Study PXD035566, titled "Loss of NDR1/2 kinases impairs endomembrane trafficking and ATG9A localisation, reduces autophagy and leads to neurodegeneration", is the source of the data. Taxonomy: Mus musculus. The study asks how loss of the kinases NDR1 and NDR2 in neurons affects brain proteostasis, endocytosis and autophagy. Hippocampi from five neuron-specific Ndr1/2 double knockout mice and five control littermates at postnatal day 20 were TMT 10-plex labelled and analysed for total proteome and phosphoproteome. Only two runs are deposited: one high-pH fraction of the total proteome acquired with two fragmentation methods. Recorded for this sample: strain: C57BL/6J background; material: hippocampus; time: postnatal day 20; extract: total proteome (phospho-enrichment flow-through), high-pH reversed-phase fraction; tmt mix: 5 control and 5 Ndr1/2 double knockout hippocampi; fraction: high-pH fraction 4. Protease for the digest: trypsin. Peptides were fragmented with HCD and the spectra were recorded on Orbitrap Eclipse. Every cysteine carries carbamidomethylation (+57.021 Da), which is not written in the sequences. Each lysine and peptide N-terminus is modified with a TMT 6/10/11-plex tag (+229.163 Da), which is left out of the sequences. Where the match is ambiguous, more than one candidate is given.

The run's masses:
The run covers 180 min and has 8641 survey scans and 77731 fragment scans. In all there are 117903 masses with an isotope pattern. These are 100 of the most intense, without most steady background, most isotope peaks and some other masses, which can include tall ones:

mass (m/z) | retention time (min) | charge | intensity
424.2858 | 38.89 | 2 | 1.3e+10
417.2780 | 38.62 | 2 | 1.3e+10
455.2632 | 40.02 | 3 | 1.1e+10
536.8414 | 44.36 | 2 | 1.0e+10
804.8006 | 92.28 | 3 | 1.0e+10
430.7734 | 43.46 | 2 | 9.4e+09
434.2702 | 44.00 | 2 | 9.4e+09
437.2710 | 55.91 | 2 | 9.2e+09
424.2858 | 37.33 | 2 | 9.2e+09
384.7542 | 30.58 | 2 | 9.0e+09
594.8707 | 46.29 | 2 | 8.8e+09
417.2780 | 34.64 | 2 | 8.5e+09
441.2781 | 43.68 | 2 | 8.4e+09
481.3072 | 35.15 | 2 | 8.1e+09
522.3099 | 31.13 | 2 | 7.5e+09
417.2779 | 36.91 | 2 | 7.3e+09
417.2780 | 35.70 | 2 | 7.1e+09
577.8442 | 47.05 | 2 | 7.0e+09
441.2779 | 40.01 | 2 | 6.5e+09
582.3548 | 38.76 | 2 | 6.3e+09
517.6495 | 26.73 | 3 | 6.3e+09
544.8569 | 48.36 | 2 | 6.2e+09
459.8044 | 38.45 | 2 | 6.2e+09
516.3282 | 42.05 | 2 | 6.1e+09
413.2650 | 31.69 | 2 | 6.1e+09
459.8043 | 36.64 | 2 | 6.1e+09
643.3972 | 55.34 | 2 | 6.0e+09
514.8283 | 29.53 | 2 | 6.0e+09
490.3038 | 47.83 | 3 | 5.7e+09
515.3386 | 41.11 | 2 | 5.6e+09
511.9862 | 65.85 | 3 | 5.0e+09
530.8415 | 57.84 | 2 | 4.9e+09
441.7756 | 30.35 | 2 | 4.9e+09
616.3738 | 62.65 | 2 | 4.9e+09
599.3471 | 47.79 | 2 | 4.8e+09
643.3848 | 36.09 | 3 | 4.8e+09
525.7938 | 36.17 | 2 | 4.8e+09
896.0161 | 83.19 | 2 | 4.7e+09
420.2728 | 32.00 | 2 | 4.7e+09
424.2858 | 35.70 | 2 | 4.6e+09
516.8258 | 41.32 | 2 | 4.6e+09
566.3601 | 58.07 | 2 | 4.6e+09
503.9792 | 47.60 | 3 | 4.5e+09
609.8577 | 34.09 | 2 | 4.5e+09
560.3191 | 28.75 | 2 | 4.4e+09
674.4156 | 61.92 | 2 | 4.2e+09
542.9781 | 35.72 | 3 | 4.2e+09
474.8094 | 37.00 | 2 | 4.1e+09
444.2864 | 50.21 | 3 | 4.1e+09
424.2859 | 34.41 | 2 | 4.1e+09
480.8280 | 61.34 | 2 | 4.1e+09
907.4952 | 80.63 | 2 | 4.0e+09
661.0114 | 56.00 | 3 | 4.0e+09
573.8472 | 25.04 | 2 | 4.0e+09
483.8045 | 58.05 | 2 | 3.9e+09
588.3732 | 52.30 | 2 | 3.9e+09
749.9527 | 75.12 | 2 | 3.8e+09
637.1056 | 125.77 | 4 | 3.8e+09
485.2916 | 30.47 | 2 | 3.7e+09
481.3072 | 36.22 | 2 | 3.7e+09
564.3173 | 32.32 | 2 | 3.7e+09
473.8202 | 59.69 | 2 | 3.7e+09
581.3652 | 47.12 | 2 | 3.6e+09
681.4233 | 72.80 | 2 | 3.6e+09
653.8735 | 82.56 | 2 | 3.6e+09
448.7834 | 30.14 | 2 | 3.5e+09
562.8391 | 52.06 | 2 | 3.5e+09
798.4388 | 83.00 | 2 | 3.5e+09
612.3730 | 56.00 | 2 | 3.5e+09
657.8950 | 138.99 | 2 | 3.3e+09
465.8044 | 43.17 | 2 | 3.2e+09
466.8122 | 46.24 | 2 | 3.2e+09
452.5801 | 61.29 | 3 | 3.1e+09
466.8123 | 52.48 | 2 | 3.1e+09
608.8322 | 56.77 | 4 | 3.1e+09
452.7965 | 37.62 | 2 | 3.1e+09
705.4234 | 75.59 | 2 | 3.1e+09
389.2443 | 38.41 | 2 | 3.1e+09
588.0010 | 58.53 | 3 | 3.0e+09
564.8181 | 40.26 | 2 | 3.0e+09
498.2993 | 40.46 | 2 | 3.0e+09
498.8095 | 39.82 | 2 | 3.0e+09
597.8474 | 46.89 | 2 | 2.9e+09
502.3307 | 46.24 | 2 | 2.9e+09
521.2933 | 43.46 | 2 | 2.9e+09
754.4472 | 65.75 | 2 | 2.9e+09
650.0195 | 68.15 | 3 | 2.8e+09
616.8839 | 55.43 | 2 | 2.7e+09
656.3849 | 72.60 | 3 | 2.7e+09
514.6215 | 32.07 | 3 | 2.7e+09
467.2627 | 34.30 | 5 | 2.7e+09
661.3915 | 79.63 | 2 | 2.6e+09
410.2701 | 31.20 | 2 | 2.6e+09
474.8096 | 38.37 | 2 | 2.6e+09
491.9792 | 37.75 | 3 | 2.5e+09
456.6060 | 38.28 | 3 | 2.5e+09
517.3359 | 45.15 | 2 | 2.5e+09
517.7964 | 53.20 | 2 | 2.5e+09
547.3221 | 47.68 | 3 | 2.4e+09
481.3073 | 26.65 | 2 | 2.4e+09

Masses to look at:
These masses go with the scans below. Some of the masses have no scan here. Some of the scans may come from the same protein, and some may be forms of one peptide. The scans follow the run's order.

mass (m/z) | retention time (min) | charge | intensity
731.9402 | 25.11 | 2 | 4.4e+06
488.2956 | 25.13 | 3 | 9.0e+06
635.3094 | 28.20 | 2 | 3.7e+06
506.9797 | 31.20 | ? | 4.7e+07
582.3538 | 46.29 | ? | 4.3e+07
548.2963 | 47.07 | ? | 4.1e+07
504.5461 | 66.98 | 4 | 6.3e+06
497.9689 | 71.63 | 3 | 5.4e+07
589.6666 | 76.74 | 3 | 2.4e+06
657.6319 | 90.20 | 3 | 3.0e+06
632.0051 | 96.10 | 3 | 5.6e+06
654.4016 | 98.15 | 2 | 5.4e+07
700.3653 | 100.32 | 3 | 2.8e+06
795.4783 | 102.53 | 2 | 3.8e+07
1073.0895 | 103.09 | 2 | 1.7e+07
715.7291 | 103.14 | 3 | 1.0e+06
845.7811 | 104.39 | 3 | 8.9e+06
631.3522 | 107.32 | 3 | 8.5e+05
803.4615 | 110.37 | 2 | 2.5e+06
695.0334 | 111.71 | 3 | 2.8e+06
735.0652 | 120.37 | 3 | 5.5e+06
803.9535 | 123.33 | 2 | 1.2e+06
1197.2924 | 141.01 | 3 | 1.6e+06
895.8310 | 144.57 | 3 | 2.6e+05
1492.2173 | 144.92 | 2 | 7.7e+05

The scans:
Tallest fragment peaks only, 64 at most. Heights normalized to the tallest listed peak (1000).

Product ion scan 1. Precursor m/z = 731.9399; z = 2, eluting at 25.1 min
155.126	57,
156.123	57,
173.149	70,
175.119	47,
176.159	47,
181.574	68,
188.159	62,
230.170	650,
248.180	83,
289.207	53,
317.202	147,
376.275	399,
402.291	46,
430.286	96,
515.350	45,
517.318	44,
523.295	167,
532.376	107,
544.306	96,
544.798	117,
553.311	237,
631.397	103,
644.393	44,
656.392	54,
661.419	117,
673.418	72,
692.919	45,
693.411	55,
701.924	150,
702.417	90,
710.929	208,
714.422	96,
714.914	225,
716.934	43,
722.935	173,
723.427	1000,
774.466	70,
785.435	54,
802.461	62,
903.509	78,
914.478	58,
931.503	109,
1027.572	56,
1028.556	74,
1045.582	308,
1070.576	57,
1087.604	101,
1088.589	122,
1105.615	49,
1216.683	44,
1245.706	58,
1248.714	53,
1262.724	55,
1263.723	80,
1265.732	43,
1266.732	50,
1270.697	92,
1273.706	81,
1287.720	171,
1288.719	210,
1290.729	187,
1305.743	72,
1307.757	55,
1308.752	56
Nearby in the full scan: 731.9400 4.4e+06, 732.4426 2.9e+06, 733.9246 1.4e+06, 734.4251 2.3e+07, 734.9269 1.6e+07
Likeliest peptide: SLSREERK
Reliability: 0.99
Source protein: LanC-like protein 2 (Lancl2, Q9JJK2)
Fragment assignments:
intact tag: 230.170
a1: 289.207
b1: 317.202
y1: 376.275
a2: 402.291
b2: 430.286
y2-NH3: 515.350
b3: 517.318
y2: 532.376
b7++: 544.306
y3-NH3: 644.393
b4-NH3: 656.392
y3: 661.419
b4: 673.418
prec-H2O++: 722.935
prec-NH3++: 723.427
a5: 774.466
b5-NH3: 785.435
b5: 802.461
a6: 903.509
b6-NH3: 914.478
b6: 931.503
b7-NH3: 1070.576
b7: 1087.604

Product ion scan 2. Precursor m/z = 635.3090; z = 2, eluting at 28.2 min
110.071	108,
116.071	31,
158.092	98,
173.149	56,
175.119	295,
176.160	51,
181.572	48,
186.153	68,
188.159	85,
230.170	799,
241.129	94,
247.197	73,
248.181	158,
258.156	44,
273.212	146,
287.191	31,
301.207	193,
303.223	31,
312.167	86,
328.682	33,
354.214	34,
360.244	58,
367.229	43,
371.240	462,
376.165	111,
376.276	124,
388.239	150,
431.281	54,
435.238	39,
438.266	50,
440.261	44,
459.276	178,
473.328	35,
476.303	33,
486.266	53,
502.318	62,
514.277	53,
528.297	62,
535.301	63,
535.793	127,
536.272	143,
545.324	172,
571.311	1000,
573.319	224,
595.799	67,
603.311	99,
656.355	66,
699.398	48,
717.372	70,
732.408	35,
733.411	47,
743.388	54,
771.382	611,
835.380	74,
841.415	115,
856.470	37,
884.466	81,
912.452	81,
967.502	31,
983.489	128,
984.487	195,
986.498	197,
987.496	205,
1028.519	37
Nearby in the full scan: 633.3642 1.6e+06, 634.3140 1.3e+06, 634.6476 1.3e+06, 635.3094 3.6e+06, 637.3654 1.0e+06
Likeliest peptide: ASANM[+15.9949]DLM[+15.9949]R
Reliability: 0.99
Source protein: Cytosol aminopeptidase (Lap3, Q9CPY7)
Fragment assignments:
y1-NH3: 158.092
y1: 175.119
intact tag: 230.170
y2-CH4SO: 258.156
a1: 273.212
b1: 301.207
a2: 360.244
y3-CH4SO: 371.240
b2: 388.239
a3: 431.281
y3: 435.238
b3: 459.276
y4-CH4SO: 486.266
a4: 545.324
b4: 573.319
prec-CH4SO++: 603.311
b5-CH4SO: 656.355
b6-CH4SO: 771.382
b6: 835.380
b7-CH4SO: 884.466

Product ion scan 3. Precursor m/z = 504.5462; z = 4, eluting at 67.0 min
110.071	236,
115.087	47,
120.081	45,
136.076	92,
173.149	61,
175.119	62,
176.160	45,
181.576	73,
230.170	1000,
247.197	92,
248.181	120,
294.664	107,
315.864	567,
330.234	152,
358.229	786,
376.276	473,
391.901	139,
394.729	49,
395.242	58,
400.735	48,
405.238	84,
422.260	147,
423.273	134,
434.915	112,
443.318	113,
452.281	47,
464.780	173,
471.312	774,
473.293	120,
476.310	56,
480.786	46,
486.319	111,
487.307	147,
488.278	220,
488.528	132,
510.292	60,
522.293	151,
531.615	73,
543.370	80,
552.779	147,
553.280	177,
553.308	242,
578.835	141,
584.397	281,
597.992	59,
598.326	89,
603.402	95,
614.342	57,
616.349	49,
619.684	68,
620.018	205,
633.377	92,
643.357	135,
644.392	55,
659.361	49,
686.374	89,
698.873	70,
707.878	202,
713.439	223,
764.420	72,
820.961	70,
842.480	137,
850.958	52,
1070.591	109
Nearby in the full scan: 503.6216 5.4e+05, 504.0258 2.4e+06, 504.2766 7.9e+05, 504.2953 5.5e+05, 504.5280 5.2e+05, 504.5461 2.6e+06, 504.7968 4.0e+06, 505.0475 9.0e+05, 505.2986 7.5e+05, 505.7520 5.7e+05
Likeliest peptide: QLLEELDRRQEK
Reliability: 0.99
Source protein: Glutamate receptor 4 (Gria4, Q9Z2W8)
Fragment assignments:
intact tag: 230.170
y5+++: 315.864
a1: 330.234
b1: 358.229
y1: 376.276
y7+++: 391.901
y4++: 395.242
y8+++: 434.915
a2: 443.318
y5-NH3++: 464.780
b2: 471.312
y5++: 473.293
y2-H2O: 487.307
y6-NH3++: 522.293
y7-NH3++: 578.835
b3: 584.397
y3-NH3: 616.349
y3: 633.377
y8-NH3++: 643.357
y9-NH3++: 707.878
b4: 713.439
y10-NH3++: 764.420
y11-NH3++: 820.961
b5: 842.480
b7: 1070.591

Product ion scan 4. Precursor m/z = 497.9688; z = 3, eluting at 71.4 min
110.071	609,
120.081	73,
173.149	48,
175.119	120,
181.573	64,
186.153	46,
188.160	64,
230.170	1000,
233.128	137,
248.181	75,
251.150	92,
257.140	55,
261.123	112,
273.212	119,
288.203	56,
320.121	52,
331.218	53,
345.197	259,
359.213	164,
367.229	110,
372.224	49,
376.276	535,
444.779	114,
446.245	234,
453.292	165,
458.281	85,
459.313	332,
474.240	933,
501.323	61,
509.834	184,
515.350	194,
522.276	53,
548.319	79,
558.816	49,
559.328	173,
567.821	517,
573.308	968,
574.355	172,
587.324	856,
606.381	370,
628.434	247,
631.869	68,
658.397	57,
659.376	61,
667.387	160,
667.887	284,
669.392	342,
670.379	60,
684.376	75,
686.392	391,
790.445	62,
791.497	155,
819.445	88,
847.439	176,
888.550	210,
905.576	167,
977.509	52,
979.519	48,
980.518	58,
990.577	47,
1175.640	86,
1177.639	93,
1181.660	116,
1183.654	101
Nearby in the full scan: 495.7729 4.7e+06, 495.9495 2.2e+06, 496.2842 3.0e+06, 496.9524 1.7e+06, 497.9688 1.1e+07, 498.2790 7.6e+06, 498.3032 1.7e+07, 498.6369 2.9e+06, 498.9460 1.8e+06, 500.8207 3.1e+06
Likeliest peptide: DEIPYLRK
Reliability: 0.99
Source protein: Cytosol aminopeptidase (Lap3, Q9CPY7)
Fragment assignments:
intact tag: 230.170
b1: 345.197
y1: 376.276
y5-NH3++: 444.779
a2: 446.245
y5++: 453.292
b2: 474.240
y6-NH3++: 501.323
y6++: 509.834
y2-NH3: 515.350
b7++: 558.816
a3: 559.328
y7++: 574.355
b3: 587.324
y3-NH3: 628.434
b4: 684.376
y4-NH3: 791.497
a5: 819.445
b5: 847.439
y5-NH3: 888.550
y5: 905.576

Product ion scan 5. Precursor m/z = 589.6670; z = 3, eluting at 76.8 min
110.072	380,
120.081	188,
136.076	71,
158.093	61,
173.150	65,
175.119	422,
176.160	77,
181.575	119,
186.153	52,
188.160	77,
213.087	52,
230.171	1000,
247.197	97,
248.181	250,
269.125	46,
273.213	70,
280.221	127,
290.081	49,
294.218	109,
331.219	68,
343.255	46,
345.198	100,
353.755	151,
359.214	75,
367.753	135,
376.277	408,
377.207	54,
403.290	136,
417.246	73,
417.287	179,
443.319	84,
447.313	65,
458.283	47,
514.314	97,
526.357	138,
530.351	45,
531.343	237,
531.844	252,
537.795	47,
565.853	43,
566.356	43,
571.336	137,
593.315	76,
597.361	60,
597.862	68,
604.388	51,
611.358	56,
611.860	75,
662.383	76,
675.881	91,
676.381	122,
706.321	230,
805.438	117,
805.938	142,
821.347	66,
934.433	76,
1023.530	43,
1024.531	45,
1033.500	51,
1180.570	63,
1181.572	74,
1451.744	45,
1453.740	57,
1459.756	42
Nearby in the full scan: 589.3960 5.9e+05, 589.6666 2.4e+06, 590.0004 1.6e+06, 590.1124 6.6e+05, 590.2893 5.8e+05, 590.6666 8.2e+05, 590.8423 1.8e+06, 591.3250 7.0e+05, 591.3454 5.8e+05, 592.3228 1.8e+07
Likeliest peptide: KFVIDCEIER
Reliability: 0.99
Source protein: Glutamate receptor 4 (Gria4, Q9Z2W8)
Fragment assignments:
F immonium: 120.081
y1-NH3: 158.093
y1: 175.119
intact tag: 230.171
b1++: 294.218
b2++: 367.753
y3: 417.246
b3++: 417.287
b5++: 531.343
b5++ isotope: 531.844
b6++: 611.358
b6++ isotope: 611.860
b7++: 675.881
b7++ isotope: 676.381
y5: 706.321
y6: 821.347
y7: 934.433
y8: 1033.500
y9: 1180.570
y9 isotope: 1181.572

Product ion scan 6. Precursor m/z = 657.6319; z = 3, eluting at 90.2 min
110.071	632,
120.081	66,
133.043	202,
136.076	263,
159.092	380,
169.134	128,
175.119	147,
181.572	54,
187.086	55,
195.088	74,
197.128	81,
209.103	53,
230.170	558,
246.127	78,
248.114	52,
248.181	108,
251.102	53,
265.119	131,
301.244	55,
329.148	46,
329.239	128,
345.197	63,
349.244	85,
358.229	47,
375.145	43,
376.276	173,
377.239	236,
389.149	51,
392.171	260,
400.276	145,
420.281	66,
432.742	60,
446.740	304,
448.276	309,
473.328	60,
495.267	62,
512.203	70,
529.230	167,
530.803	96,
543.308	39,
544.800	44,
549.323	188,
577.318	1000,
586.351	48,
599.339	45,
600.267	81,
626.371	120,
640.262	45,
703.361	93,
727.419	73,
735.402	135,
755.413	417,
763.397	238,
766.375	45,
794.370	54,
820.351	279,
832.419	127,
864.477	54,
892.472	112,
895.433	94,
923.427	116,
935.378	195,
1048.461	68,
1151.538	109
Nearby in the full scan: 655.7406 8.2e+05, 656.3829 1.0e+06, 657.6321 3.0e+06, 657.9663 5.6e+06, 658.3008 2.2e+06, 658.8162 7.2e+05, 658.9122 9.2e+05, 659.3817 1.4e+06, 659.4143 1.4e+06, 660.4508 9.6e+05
Likeliest peptide: FAEWCLDYGAHGCR
Reliability: 0.99
Source protein: LanC-like protein 2 (Lancl2, Q9JJK2)
Fragment assignments:
H immonium: 110.071
F immonium: 120.081
C(cam) immonium: 133.043
Y immonium: 136.076
W immonium: 159.092
y1: 175.119
internal HG: 195.088
internal AH: 209.103
intact tag: 230.170
y4++: 265.119
y6++: 329.148
a1: 349.244
y3-NH3: 375.145
b1: 377.239
internal CLD: 389.149
y3: 392.171
a2: 420.281
b2: 448.276
y4-NH3: 512.203
y4: 529.230
a3: 549.323
b3: 577.318
y5: 600.267
y6-NH3: 640.262
a4: 735.402
b4: 763.397
y7: 820.351
a5: 895.433
b5: 923.427
y8: 935.378
y9: 1048.461
b7: 1151.538

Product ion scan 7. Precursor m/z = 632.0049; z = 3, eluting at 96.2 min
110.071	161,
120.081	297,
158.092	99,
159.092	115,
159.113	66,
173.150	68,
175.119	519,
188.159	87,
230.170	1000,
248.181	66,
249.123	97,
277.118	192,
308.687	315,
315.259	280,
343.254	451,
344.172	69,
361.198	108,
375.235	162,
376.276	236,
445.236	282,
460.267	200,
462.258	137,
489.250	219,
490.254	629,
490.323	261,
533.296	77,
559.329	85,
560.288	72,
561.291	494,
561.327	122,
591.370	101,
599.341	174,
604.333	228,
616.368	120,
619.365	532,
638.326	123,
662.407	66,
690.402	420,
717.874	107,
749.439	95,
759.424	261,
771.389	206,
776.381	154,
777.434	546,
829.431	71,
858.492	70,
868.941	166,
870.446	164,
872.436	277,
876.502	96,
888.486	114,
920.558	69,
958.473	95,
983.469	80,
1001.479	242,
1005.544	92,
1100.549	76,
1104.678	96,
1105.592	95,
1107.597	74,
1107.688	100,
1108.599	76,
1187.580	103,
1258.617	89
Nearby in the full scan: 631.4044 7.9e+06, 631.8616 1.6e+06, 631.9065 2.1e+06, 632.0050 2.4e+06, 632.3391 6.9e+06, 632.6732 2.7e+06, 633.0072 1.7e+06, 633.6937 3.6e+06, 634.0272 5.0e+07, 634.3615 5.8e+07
Likeliest peptide: LFEASVETGDRVWR
Reliability: 0.99
Source protein: Cytosol aminopeptidase (Lap3, Q9CPY7)
Fragment assignments:
F immonium: 120.081
y1-NH3: 158.092
W immonium: 159.092
y1: 175.119
intact tag: 230.170
internal FE-CO: 249.123
internal FE: 277.118
y4++: 308.687
a1: 315.259
b1: 343.254
y2-NH3: 344.172
y2: 361.198
y7++: 445.236
y3: 460.267
b2: 490.323
a3: 591.370
y4-NH3: 599.341
y4: 616.368
b3: 619.365
y11++: 638.326
a4: 662.407
b4: 690.402
b11++: 717.874
a5: 749.439
b5-H2O: 759.424
y6-NH3: 771.389
y13++: 776.381
b5: 777.434
b6-H2O: 858.492
y7-NH3: 872.436
b6: 876.502
y8-NH3: 1001.479
b7: 1005.544
y9-NH3: 1100.549
y10-NH3: 1187.580
y11-NH3: 1258.617

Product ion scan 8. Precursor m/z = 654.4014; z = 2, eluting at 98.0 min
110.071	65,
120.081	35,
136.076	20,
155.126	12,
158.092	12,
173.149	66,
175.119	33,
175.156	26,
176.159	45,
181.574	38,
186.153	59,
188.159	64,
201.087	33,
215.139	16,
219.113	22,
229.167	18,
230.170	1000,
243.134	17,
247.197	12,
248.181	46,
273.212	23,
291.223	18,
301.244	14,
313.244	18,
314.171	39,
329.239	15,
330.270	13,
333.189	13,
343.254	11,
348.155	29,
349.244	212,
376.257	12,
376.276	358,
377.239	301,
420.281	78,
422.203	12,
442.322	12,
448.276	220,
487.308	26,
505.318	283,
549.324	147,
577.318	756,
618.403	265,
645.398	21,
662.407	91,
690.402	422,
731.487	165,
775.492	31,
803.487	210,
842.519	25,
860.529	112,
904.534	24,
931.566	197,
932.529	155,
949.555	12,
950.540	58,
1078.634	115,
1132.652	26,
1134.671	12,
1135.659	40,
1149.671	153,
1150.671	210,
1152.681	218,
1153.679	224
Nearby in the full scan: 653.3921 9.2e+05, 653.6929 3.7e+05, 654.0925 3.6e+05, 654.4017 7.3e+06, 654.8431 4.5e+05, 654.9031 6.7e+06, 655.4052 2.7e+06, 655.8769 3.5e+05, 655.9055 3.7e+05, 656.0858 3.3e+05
Likeliest peptide: FAEIIEK
Reliability: 0.99
Source protein: Cytosol aminopeptidase (Lap3, Q9CPY7)
Fragment assignments:
F immonium: 120.081
internal AE: 201.087
internal EI-CO: 215.139
intact tag: 230.170
internal EI: 243.134
internal AEI: 314.171
a1: 349.244
y1: 376.276
b1: 377.239
a2: 420.281
b2: 448.276
y2-H2O: 487.308
y2: 505.318
a3: 549.324
b3: 577.318
y3: 618.403
prec-H2O++: 645.398
a4: 662.407
b4: 690.402
y4: 731.487
a5: 775.492
b5: 803.487
y5-H2O: 842.519
y5: 860.529
a6: 904.534
y6: 931.566
b6: 932.529

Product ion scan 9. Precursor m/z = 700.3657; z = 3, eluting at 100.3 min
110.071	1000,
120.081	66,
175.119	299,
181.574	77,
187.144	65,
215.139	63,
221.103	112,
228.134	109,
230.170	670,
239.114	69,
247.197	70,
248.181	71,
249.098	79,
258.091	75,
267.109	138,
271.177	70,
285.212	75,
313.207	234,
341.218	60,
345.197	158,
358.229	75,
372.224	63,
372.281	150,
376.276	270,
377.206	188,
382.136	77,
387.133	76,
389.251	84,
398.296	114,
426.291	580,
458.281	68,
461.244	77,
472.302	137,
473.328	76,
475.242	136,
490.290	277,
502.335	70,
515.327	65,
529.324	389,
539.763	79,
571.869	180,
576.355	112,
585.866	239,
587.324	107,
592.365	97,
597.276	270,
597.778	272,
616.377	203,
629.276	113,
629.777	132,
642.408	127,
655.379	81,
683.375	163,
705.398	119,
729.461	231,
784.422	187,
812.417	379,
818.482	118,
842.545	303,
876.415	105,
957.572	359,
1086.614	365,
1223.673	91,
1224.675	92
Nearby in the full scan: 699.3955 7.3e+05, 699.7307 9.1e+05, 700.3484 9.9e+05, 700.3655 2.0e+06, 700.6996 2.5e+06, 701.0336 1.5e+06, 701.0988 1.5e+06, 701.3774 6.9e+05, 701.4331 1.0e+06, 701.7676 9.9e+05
Likeliest peptide: M[+15.9949]IPCEHEDLLNITLR
Reliability: 0.99
Source protein: Kinesin-associated protein 3 (Kifap3, P70188)
Fragment assignments:
H immonium: 110.071
y1: 175.119
intact tag: 230.170
y2-NH3: 271.177
internal LLN: 341.218
y3-NH3: 372.224
b1: 377.206
internal HED: 382.136
internal PCE: 387.133
y3: 389.251
b2-CH4SO: 426.291
b2: 490.290
y4: 502.335
y5: 616.377
b8++: 629.276
b8++ isotope: 629.777
b4-CH4SO: 683.375
y6: 729.461
b5-CH4SO: 812.417
y7: 842.545
b5: 876.415
y8: 957.572
y9: 1086.614
y10: 1223.673
y10 isotope: 1224.675

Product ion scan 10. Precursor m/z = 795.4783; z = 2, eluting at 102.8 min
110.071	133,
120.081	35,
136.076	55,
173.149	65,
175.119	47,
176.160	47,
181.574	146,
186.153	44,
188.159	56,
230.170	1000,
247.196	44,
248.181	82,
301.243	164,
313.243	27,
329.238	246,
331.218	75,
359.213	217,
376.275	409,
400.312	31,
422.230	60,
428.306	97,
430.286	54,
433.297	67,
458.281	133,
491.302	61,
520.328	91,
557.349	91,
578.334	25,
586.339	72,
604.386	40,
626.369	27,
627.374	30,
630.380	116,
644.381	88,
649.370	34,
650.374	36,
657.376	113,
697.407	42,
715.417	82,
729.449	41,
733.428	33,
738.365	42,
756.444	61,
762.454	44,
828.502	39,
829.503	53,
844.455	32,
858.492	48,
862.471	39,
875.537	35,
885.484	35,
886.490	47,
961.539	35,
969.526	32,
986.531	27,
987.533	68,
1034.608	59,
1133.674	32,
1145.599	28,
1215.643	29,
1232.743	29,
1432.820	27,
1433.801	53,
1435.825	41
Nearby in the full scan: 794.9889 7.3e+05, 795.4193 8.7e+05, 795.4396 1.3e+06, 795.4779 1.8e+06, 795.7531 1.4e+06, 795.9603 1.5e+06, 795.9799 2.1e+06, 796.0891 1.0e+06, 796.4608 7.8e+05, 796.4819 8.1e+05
Likeliest peptide: EVVSAIIESGK
Reliability: 0.99
Source protein: LanC-like protein 2 (Lancl2, Q9JJK2)
Fragment assignments:
intact tag: 230.170
a1: 331.218
b1: 359.213
y1: 376.275
a2: 430.286
y2: 433.297
b2: 458.281
y3: 520.328
b3: 557.349
b4-H2O: 626.369
b4: 644.381
y4: 649.370
b5-H2O: 697.407
b5: 715.417
y5: 762.454
b6: 828.502
y6: 875.537

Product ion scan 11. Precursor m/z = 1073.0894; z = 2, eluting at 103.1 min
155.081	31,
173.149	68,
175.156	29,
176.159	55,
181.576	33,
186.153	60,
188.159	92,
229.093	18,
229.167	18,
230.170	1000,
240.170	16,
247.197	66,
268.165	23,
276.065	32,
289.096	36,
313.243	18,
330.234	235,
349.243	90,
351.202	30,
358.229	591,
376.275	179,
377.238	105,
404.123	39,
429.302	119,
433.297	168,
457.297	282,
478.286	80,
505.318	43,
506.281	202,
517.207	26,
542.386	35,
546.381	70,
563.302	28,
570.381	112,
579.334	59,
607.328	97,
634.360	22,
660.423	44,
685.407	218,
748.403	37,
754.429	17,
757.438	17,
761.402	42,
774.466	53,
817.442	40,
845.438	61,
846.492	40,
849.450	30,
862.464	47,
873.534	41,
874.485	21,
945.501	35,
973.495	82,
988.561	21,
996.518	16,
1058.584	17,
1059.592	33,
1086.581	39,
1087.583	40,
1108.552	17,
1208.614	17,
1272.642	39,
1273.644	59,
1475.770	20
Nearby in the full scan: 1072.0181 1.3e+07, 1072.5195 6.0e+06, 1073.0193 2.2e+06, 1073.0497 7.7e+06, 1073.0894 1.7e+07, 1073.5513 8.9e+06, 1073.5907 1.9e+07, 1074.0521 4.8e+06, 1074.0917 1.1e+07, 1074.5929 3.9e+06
Likeliest peptide: QVIDCQLADVNNLGK
Reliability: 0.99
Source protein: Cytosol aminopeptidase (Lap3, Q9CPY7)
Fragment assignments:
internal NN: 229.093
intact tag: 230.170
internal DC: 276.065
internal CQ: 289.096
a1: 330.234
b1: 358.229
y1: 376.275
internal DCQ: 404.123
a2: 429.302
y2: 433.297
b2: 457.297
internal IDCQ: 517.207
a3: 542.386
y3: 546.381
b3: 570.381
y4: 660.423
b4: 685.407
y5-NH3: 757.438
y5: 774.466
a5: 817.442
b5: 845.438
y6: 873.534
a6: 945.501
b6: 973.495
y7: 988.561
a7: 1058.584
y8: 1059.592
b7: 1086.581
b7 isotope: 1087.583
b9: 1272.642
b9 isotope: 1273.644
Probable co-eluting peptide: FETPGIM[+15.9949]QFTNEEK, 2+, precursor 1073.05. Ions: y2 505.318, b2 506.281, b3 607.328, y3 634.360, y4 748.403, b5 761.402, y5 849.450, b6 874.485, y6 996.518

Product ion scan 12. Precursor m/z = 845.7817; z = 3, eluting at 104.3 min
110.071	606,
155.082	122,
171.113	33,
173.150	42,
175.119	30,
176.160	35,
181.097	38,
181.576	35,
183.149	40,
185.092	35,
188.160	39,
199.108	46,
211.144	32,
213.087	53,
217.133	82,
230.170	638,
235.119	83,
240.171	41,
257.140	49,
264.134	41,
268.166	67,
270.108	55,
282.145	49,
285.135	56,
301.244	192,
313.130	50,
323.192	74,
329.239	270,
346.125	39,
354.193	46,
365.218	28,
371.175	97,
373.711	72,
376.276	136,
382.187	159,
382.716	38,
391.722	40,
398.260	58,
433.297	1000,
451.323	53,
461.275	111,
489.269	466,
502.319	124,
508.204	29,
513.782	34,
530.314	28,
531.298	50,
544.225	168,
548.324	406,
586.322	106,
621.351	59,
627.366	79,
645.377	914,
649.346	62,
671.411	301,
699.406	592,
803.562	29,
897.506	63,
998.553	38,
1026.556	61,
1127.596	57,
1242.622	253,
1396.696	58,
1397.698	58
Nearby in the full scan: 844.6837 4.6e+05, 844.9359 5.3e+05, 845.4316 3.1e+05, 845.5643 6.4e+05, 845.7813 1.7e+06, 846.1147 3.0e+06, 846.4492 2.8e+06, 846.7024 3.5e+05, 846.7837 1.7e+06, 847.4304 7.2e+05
Likeliest peptide: VCPLPTTEDPGLPFHPN[+0.9840]GK
Reliability: 0.99
Source protein: LanC-like protein 2 (Lancl2, Q9JJK2)
Fragment assignments:
H immonium: 110.071
internal PG: 155.082
internal GL: 171.113
internal PT-H2O: 181.097
internal PL-CO: 183.149
internal DP-CO: 185.092
internal PT: 199.108
internal PL: 211.144
internal DP: 213.087
intact tag: 230.170
internal HP: 235.119
internal FH-CO: 257.140
internal PGL: 268.166
internal DPG: 270.108
internal FH: 285.135
a1: 301.244
y4++: 323.192
b1: 329.239
internal TED: 346.125
internal PGLP: 365.218
internal CPL: 371.175
y1: 376.276
internal PFH: 382.187
y5++: 391.722
y2: 433.297
a2: 461.275
b2: 489.269
y7++: 513.782
y3-H2O: 530.314
y3-NH3: 531.298
internal PTTED: 544.225
y3: 548.324
b3: 586.322
y4-H2O: 627.366
y4: 645.377
internal PGLPFH: 649.346
a4: 671.411
b4: 699.406
b6: 897.506
b7: 998.553
y7: 1026.556
b8: 1127.596
b9: 1242.622
b11: 1396.696
b11 isotope: 1397.698

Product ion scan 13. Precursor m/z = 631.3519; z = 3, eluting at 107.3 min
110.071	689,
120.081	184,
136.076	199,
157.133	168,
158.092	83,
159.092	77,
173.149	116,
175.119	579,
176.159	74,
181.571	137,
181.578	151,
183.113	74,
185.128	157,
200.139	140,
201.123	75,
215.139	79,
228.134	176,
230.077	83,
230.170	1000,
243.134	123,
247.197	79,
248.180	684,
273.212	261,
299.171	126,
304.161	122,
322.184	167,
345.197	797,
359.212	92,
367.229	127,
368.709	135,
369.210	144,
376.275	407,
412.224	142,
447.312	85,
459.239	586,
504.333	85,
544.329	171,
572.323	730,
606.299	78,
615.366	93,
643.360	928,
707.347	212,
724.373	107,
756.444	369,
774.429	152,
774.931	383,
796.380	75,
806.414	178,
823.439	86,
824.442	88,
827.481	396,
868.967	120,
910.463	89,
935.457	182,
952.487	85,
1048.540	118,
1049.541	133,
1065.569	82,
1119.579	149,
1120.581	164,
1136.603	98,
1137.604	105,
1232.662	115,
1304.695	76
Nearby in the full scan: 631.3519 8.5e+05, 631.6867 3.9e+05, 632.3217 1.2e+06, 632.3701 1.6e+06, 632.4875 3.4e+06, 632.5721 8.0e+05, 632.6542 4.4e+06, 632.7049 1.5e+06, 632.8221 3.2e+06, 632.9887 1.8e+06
Likeliest peptide: N[+0.9840]NIALALEVTYRER
Reliability: 0.98
Source protein: ATP synthase peripheral stalk subunit b, mitochondrial (Atp5pb, Q9CQQ7)
Fragment assignments:
Y immonium: 136.076
internal IA-CO: 157.133
y1-NH3: 158.092
y1: 175.119
internal VT-H2O: 183.113
internal IA: 185.128
internal NI-CO: 200.139
internal VT: 201.123
internal LE-CO: 215.139
internal NI: 228.134
intact tag: 230.170
internal LE: 243.134
internal NIA: 299.171
y2: 304.161
b1: 345.197
y6++: 412.224
b2: 459.239
a3: 544.329
b3: 572.323
y4-NH3: 606.299
a4: 615.366
b4: 643.360
y5-NH3: 707.347
y5: 724.373
b5: 756.444
y13++: 774.429
y6-NH3: 806.414
y6: 823.439
y6 isotope: 824.442
b6: 827.481
y7-NH3: 935.457
y7: 952.487
y8-NH3: 1048.540
y8-NH3 isotope: 1049.541
y8: 1065.569
y9-NH3: 1119.579
y9-NH3 isotope: 1120.581
y9: 1136.603
y9 isotope: 1137.604
y10-NH3: 1232.662

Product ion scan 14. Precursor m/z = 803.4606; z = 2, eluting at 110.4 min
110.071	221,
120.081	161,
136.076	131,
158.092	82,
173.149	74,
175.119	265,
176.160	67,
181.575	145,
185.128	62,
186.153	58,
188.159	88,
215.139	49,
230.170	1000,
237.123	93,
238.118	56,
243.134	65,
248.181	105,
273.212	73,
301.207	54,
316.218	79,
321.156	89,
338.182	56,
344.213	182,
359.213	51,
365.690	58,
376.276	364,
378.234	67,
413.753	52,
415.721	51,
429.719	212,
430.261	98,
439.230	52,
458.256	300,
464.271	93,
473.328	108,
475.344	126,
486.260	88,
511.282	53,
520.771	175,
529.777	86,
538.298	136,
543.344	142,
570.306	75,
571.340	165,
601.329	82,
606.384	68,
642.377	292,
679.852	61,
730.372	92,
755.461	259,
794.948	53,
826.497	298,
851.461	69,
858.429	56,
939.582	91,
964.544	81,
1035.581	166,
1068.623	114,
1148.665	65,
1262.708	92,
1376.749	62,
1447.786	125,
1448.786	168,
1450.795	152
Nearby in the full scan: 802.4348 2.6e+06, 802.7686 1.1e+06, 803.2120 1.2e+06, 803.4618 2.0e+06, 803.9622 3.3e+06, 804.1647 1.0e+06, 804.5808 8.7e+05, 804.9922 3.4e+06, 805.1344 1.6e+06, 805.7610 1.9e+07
Likeliest peptide: NNIALALEVTYR
Reliability: 0.99
Source protein: ATP synthase peripheral stalk subunit b, mitochondrial (Atp5pb, Q9CQQ7)
Fragment assignments:
Y immonium: 136.076
y1-NH3: 158.092
y1: 175.119
internal IA: 185.128
internal LE-CO: 215.139
intact tag: 230.170
internal LE: 243.134
a1: 316.218
y2-NH3: 321.156
y2: 338.182
b1: 344.213
a2: 430.261
y3: 439.230
b2: 458.256
y4: 538.298
a3: 543.344
b3: 571.340
b4: 642.377
b5: 755.461
prec-NH3++: 794.948
b6: 826.497
y7: 851.461
b7: 939.582
y8: 964.544
y9: 1035.581
b8: 1068.623
y10: 1148.665
y11: 1262.708

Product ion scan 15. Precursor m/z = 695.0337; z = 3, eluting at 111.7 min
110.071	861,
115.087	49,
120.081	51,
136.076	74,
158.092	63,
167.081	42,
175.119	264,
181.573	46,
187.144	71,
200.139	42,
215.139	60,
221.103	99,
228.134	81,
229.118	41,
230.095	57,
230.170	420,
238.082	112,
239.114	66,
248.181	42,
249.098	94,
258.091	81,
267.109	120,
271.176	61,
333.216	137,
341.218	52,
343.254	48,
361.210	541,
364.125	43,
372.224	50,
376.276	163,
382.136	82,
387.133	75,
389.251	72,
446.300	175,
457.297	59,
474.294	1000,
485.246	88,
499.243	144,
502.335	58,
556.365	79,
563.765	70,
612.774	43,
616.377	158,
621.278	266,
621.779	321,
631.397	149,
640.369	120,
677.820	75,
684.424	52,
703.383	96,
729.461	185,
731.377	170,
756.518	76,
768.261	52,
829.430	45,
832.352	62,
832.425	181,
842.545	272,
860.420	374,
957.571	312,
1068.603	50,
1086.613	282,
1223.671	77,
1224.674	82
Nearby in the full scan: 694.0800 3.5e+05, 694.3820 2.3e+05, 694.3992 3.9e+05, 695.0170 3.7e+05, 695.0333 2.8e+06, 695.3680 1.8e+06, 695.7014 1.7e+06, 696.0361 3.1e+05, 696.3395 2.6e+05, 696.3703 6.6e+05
Compared with scan 9, the neutral mass is about 16.00 Da lighter. Shared peaks include scan 9's y3, y4, y5, y6, y7, y8, y9 and y10. Moved by the same mass, divided by the ion's charge: scan 9's b1 to 361.210, b2 to 474.294, b5 to 860.420, b8++ to 621.278.
Likeliest peptide: MIPCEHEDLLNITLR
Reliability: 0.99
Source protein: Kinesin-associated protein 3 (Kifap3, P70188)
Fragment assignments:
H immonium: 110.071
y1-NH3: 158.092
y1: 175.119
internal IT-CO: 187.144
internal LN-CO: 200.139
internal IT: 215.139
internal LN: 228.134
internal DL: 229.118
internal PC-CO: 230.095
intact tag: 230.170
internal EH-CO: 239.114
internal EH-H2O: 249.098
internal PC: 258.091
internal EH: 267.109
y2-NH3: 271.176
a1: 333.216
internal LLN: 341.218
b1: 361.210
internal HED-H2O: 364.125
y3-NH3: 372.224
internal HED: 382.136
internal PCE: 387.133
y3: 389.251
a2: 446.300
b2: 474.294
b6++: 499.243
y4: 502.335
b7++: 563.765
y5: 616.377
b8++: 621.278
b8++ isotope: 621.779
b9++: 677.820
a4: 703.383
y6: 729.461
b4: 731.377
internal PCEHED: 768.261
a5: 832.425
y7: 842.545
b5: 860.420
y8: 957.571
y9-H2O: 1068.603
y9: 1086.613
y10: 1223.671
y10 isotope: 1224.674
Probable co-eluting peptide: IGGVQQDTILAEGLHFR, 3+, precursor 695.05. Ions: b3 457.297, b4 556.365, b5 684.424, y7 829.430

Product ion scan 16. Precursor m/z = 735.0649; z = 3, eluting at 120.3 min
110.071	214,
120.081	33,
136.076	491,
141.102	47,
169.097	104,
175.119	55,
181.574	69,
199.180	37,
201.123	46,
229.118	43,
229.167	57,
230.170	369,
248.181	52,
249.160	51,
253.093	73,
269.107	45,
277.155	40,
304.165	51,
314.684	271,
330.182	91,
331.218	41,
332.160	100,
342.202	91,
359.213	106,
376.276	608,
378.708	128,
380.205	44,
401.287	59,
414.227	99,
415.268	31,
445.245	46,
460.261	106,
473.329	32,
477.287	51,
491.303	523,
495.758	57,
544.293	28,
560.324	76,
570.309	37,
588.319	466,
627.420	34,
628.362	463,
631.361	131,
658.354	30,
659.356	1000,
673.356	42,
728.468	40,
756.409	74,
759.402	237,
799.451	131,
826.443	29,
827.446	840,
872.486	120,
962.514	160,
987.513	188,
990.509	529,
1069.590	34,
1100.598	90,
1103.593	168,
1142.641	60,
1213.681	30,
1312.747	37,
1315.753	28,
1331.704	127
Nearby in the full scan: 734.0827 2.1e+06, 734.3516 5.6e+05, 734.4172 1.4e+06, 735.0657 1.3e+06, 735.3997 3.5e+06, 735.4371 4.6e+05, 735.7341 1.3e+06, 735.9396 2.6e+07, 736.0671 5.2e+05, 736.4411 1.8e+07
Likeliest peptide: ETQAPAYLIDLMHDK
Reliability: 0.99
Source protein: Kinesin-associated protein 3 (Kifap3, P70188)
Fragment assignments:
H immonium: 110.071
Y immonium: 136.076
internal AP-CO: 141.102
internal AP: 169.097
internal ID-CO: 201.123
internal ID: 229.118
intact tag: 230.170
internal YL-CO: 249.160
internal HD: 253.093
internal MH: 269.107
internal YL: 277.155
y3++: 314.684
a1: 331.218
internal PAY: 332.160
internal LID: 342.202
b1: 359.213
y1: 376.276
y4++: 380.205
internal PAYL: 445.245
b2: 460.261
y2: 491.303
a3: 560.324
b3-H2O: 570.309
b3: 588.319
y3: 628.362
a4: 631.361
b4: 659.356
internal PAYLID: 673.356
b5: 756.409
y4: 759.402
a6: 799.451
b6: 827.446
y5: 872.486
a7: 962.514
y6: 987.513
b7: 990.509
y7: 1100.598
b8: 1103.593
y8: 1213.681
b10: 1331.704

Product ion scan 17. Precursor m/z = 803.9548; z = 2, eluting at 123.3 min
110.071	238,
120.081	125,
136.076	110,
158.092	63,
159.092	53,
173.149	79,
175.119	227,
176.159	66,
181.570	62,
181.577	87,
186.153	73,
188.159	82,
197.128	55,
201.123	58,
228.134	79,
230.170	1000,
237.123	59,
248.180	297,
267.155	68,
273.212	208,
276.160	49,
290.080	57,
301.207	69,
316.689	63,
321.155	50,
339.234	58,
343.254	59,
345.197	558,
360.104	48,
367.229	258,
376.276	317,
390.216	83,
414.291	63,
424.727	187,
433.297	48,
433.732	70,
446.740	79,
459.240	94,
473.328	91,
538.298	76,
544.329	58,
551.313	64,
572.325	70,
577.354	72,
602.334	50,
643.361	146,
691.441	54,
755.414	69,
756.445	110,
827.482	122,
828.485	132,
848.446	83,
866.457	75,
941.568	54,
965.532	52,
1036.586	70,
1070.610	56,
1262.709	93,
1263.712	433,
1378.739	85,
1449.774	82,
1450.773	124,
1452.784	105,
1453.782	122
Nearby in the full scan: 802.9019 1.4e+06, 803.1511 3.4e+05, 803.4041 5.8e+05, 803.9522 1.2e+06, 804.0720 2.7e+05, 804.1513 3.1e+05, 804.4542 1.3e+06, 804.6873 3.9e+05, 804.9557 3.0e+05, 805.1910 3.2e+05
Compared with scan 14, the neutral mass is about 0.99 Da heavier. The peaks in common include that scan's y1, y4 and y11. Shifted by that mass: that scan's b1 to 345.197, b2 to 459.240, b3 to 572.325, b4 to 643.361, b5 to 756.445.
Likeliest peptide: N[+0.9840]NIALALEVTYR
Reliability: 0.99
Source protein: ATP synthase peripheral stalk subunit b, mitochondrial (Atp5pb, Q9CQQ7)
Fragment assignments:
Y immonium: 136.076
y1-NH3: 158.092
y1: 175.119
intact tag: 230.170
y2-NH3: 321.155
b1: 345.197
b2: 459.240
y4: 538.298
a3: 544.329
b3: 572.325
b4: 643.361
b5: 756.445
b6: 827.482
y11: 1262.709

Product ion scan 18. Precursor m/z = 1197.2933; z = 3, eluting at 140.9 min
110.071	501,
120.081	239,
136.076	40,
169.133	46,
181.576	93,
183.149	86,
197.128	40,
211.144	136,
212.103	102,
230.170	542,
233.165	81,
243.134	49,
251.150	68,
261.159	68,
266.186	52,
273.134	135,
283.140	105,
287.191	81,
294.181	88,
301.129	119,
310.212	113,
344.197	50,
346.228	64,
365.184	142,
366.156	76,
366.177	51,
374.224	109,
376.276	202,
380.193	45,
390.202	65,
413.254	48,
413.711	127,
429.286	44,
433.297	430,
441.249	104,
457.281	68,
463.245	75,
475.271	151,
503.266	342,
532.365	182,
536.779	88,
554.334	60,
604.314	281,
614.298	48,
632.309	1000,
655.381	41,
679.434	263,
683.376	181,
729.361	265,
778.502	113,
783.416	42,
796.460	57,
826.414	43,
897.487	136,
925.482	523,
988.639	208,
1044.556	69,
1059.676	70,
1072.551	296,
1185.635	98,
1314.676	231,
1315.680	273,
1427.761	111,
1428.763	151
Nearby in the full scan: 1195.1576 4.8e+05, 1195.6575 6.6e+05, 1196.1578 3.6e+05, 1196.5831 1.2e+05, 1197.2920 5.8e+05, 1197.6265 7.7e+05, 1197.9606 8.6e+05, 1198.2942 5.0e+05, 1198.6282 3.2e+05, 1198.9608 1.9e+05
Likeliest peptide: GSEEPPVFLEIHYM[+15.9949]GSPNATEAPLVFVGK
Reliability: 0.99
Source protein: Cytosol aminopeptidase (Lap3, Q9CPY7)
Fragment assignments:
H immonium: 110.071
F immonium: 120.081
Y immonium: 136.076
internal PV-CO: 169.133
internal PL-CO: 183.149
internal PV: 197.128
internal PL: 211.144
internal PN: 212.103
intact tag: 230.170
internal FL-CO: 233.165
internal LE: 243.134
internal IH: 251.150
internal FL: 261.159
internal HY-CO: 273.134
internal PNA: 283.140
b1: 287.191
internal PPV: 294.181
internal HY: 301.129
internal PLV: 310.212
internal PVF: 344.197
a2: 346.228
b2: 374.224
y1: 376.276
internal EIH: 380.193
internal FLE: 390.202
y2: 433.297
internal PPVF: 441.249
internal PVFL: 457.281
a3: 475.271
b3: 503.266
y3: 532.365
internal PPVFL: 554.334
a4: 604.314
b4-H2O: 614.298
b4: 632.309
y4: 679.434
internal PPVFLE: 683.376
b5: 729.361
y5: 778.502
b6: 826.414
a7: 897.487
b7: 925.482
y7: 988.639
a8: 1044.556
y8: 1059.676
b8: 1072.551
b9: 1185.635
b10: 1314.676
b10 isotope: 1315.680
b11: 1427.761
b11 isotope: 1428.763

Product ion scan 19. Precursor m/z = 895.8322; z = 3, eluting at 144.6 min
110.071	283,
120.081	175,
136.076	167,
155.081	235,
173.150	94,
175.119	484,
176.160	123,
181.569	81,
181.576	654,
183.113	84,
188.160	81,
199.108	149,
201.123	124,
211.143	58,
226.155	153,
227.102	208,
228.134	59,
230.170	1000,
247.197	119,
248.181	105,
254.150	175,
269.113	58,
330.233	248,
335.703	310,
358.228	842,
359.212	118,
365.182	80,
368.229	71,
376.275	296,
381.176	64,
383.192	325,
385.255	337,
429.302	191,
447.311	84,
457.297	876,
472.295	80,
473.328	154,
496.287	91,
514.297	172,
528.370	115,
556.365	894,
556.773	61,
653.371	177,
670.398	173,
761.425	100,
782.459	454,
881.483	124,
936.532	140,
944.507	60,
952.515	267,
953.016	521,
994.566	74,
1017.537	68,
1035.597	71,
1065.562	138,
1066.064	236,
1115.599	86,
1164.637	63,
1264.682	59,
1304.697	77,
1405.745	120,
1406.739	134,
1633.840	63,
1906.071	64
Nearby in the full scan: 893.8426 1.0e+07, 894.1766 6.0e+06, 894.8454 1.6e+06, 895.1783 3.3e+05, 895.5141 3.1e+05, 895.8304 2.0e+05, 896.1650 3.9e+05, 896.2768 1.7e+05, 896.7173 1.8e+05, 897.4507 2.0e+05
Likeliest peptide: QVVPEPGVEVTFYLLDREPLR
Reliability: 0.99
Source protein: Tyrosine-protein kinase JAK1 (Jak1, P52332)
Fragment assignments:
F immonium: 120.081
Y immonium: 136.076
internal PG: 155.081
y1: 175.119
internal VT-H2O: 183.113
internal PE-CO: 199.108
internal VT: 201.123
internal PL: 211.143
internal PE: 227.102
intact tag: 230.170
internal PGV: 254.150
a1: 330.233
y5++: 335.703
b1: 358.228
y3-NH3: 368.229
internal PEPG: 381.176
internal EPGV: 383.192
y3: 385.255
a2: 429.302
b2: 457.297
y4-H2O: 496.287
y4: 514.297
a3: 528.370
b3: 556.365
y5-NH3: 653.371
y5: 670.398
y12++: 761.425
b5: 782.459
y7-NH3: 881.483
b7: 936.532
y16++: 952.515
y16++ isotope: 953.016
y8-NH3: 994.566
b8: 1035.597
y18++: 1065.562
y18++ isotope: 1066.064
b9: 1164.637
y10-NH3: 1304.697
y11-NH3: 1405.745
y11-NH3 isotope: 1406.739

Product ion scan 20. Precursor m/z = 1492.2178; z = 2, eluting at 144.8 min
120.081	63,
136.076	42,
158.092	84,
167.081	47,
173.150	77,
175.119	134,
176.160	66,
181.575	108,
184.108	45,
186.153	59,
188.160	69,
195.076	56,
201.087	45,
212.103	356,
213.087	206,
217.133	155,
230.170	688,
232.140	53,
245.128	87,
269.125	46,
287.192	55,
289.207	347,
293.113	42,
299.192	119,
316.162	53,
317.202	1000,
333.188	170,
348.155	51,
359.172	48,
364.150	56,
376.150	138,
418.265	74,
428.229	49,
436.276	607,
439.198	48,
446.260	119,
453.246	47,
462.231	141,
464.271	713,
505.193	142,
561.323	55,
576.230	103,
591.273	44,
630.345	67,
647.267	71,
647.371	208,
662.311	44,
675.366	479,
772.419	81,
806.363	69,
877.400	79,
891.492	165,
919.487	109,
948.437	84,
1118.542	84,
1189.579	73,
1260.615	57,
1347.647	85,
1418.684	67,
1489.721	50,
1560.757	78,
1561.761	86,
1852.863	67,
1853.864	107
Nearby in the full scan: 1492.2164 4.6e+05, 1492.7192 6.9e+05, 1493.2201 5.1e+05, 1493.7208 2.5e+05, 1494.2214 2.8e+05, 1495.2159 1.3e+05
Likeliest peptide: SFPNPFPDYEAAASAAGLAAGSAEETGR
Reliability: 0.99
Source protein: LanC-like protein 2 (Lancl2, Q9JJK2)
Fragment assignments:
F immonium: 120.081
Y immonium: 136.076
y1-NH3: 158.092
y1: 175.119
internal PN-CO: 184.108
internal EA: 201.087
internal PN: 212.103
internal PD: 213.087
internal FP-CO: 217.133
intact tag: 230.170
y2: 232.140
internal FP: 245.128
a1: 289.207
internal YE: 293.113
y3-NH3: 316.162
b1: 317.202
y3: 333.188
internal FPN: 359.172
internal YEA: 364.150
internal PDY: 376.150
a2: 436.276
b2-H2O: 446.260
y4: 462.231
b2: 464.271
internal PDYE: 505.193
b3: 561.323
internal PDYEA: 576.230
y5: 591.273
internal PDYEAA: 647.267
a4: 647.371
y6: 662.311
b4: 675.366
b5: 772.419
y8: 806.363
y9: 877.400
a6: 891.492
b6: 919.487
y10: 948.437
y12: 1118.542
y13: 1189.579
y14: 1260.615
y15: 1347.647
y16: 1418.684
y17: 1489.721
y18: 1560.757
y18 isotope: 1561.761
y20: 1852.863
y20 isotope: 1853.864

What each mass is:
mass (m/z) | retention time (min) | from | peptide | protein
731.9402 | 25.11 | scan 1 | SLSREERK | Lancl2
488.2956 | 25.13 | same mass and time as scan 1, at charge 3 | SLSREERK | Lancl2
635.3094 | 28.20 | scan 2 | ASANM[+15.9949]DLM[+15.9949]R | Lap3
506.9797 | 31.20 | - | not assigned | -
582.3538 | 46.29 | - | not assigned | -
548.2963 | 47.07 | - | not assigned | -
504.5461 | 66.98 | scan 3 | QLLEELDRRQEK | Gria4
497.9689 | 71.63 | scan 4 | DEIPYLRK | Lap3
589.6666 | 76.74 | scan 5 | KFVIDCEIER | Gria4
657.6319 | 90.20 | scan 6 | FAEWCLDYGAHGCR | Lancl2
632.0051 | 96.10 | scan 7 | LFEASVETGDRVWR | Lap3
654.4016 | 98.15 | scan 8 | FAEIIEK | Lap3
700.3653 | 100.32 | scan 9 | M[+15.9949]IPCEHEDLLNITLR | Kifap3
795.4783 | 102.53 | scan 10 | EVVSAIIESGK | Lancl2
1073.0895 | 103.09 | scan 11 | QVIDCQLADVNNLGK | Lap3
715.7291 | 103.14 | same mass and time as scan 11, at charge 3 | QVIDCQLADVNNLGK | Lap3
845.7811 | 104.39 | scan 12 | VCPLPTTEDPGLPFHPN[+0.9840]GK | Lancl2
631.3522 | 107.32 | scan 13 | N[+0.9840]NIALALEVTYRER | Atp5pb
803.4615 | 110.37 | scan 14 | NNIALALEVTYR | Atp5pb
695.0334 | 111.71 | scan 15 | MIPCEHEDLLNITLR | Kifap3
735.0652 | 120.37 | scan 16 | ETQAPAYLIDLMHDK | Kifap3
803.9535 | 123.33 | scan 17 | N[+0.9840]NIALALEVTYR | Atp5pb
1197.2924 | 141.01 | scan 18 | GSEEPPVFLEIHYM[+15.9949]GSPNATEAPLVFVGK | Lap3
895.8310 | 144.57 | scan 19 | QVVPEPGVEVTFYLLDREPLR | Jak1
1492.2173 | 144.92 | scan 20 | SFPNPFPDYEAAASAAGLAAGSAEETGR | Lancl2

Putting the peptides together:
- Scans 1, 6, 10, 12 and 20: 5 peptides of LanC-like protein 2 (Lancl2, Q9JJK2). These scans cover residues 22-68, 226-244 and 396-409 of its 450 residues.
- Scans 2, 4, 7, 8, 11 and 18: 6 peptides of Cytosol aminopeptidase (Lap3, Q9CPY7). These scans cover residues 215-221, 254-282, 295-303, 418-431, 441-455 and 490-497 of its 519 residues.
- Scans 3 and 5: 2 peptides of Glutamate receptor 4 (Gria4, Q9Z2W8). These scans cover residues 196-217 of its 902 residues.
- Scans 9, 15 and 16: 2 peptides of Kinesin-associated protein 3 (Kifap3, P70188). These scans cover residues 352-366 and 631-645 of its 793 residues.
- Scans 13, 14 and 17: 2 peptides of ATP synthase peripheral stalk subunit b, mitochondrial (Atp5pb, Q9CQQ7). These scans cover residues 172-185 of its 256 residues.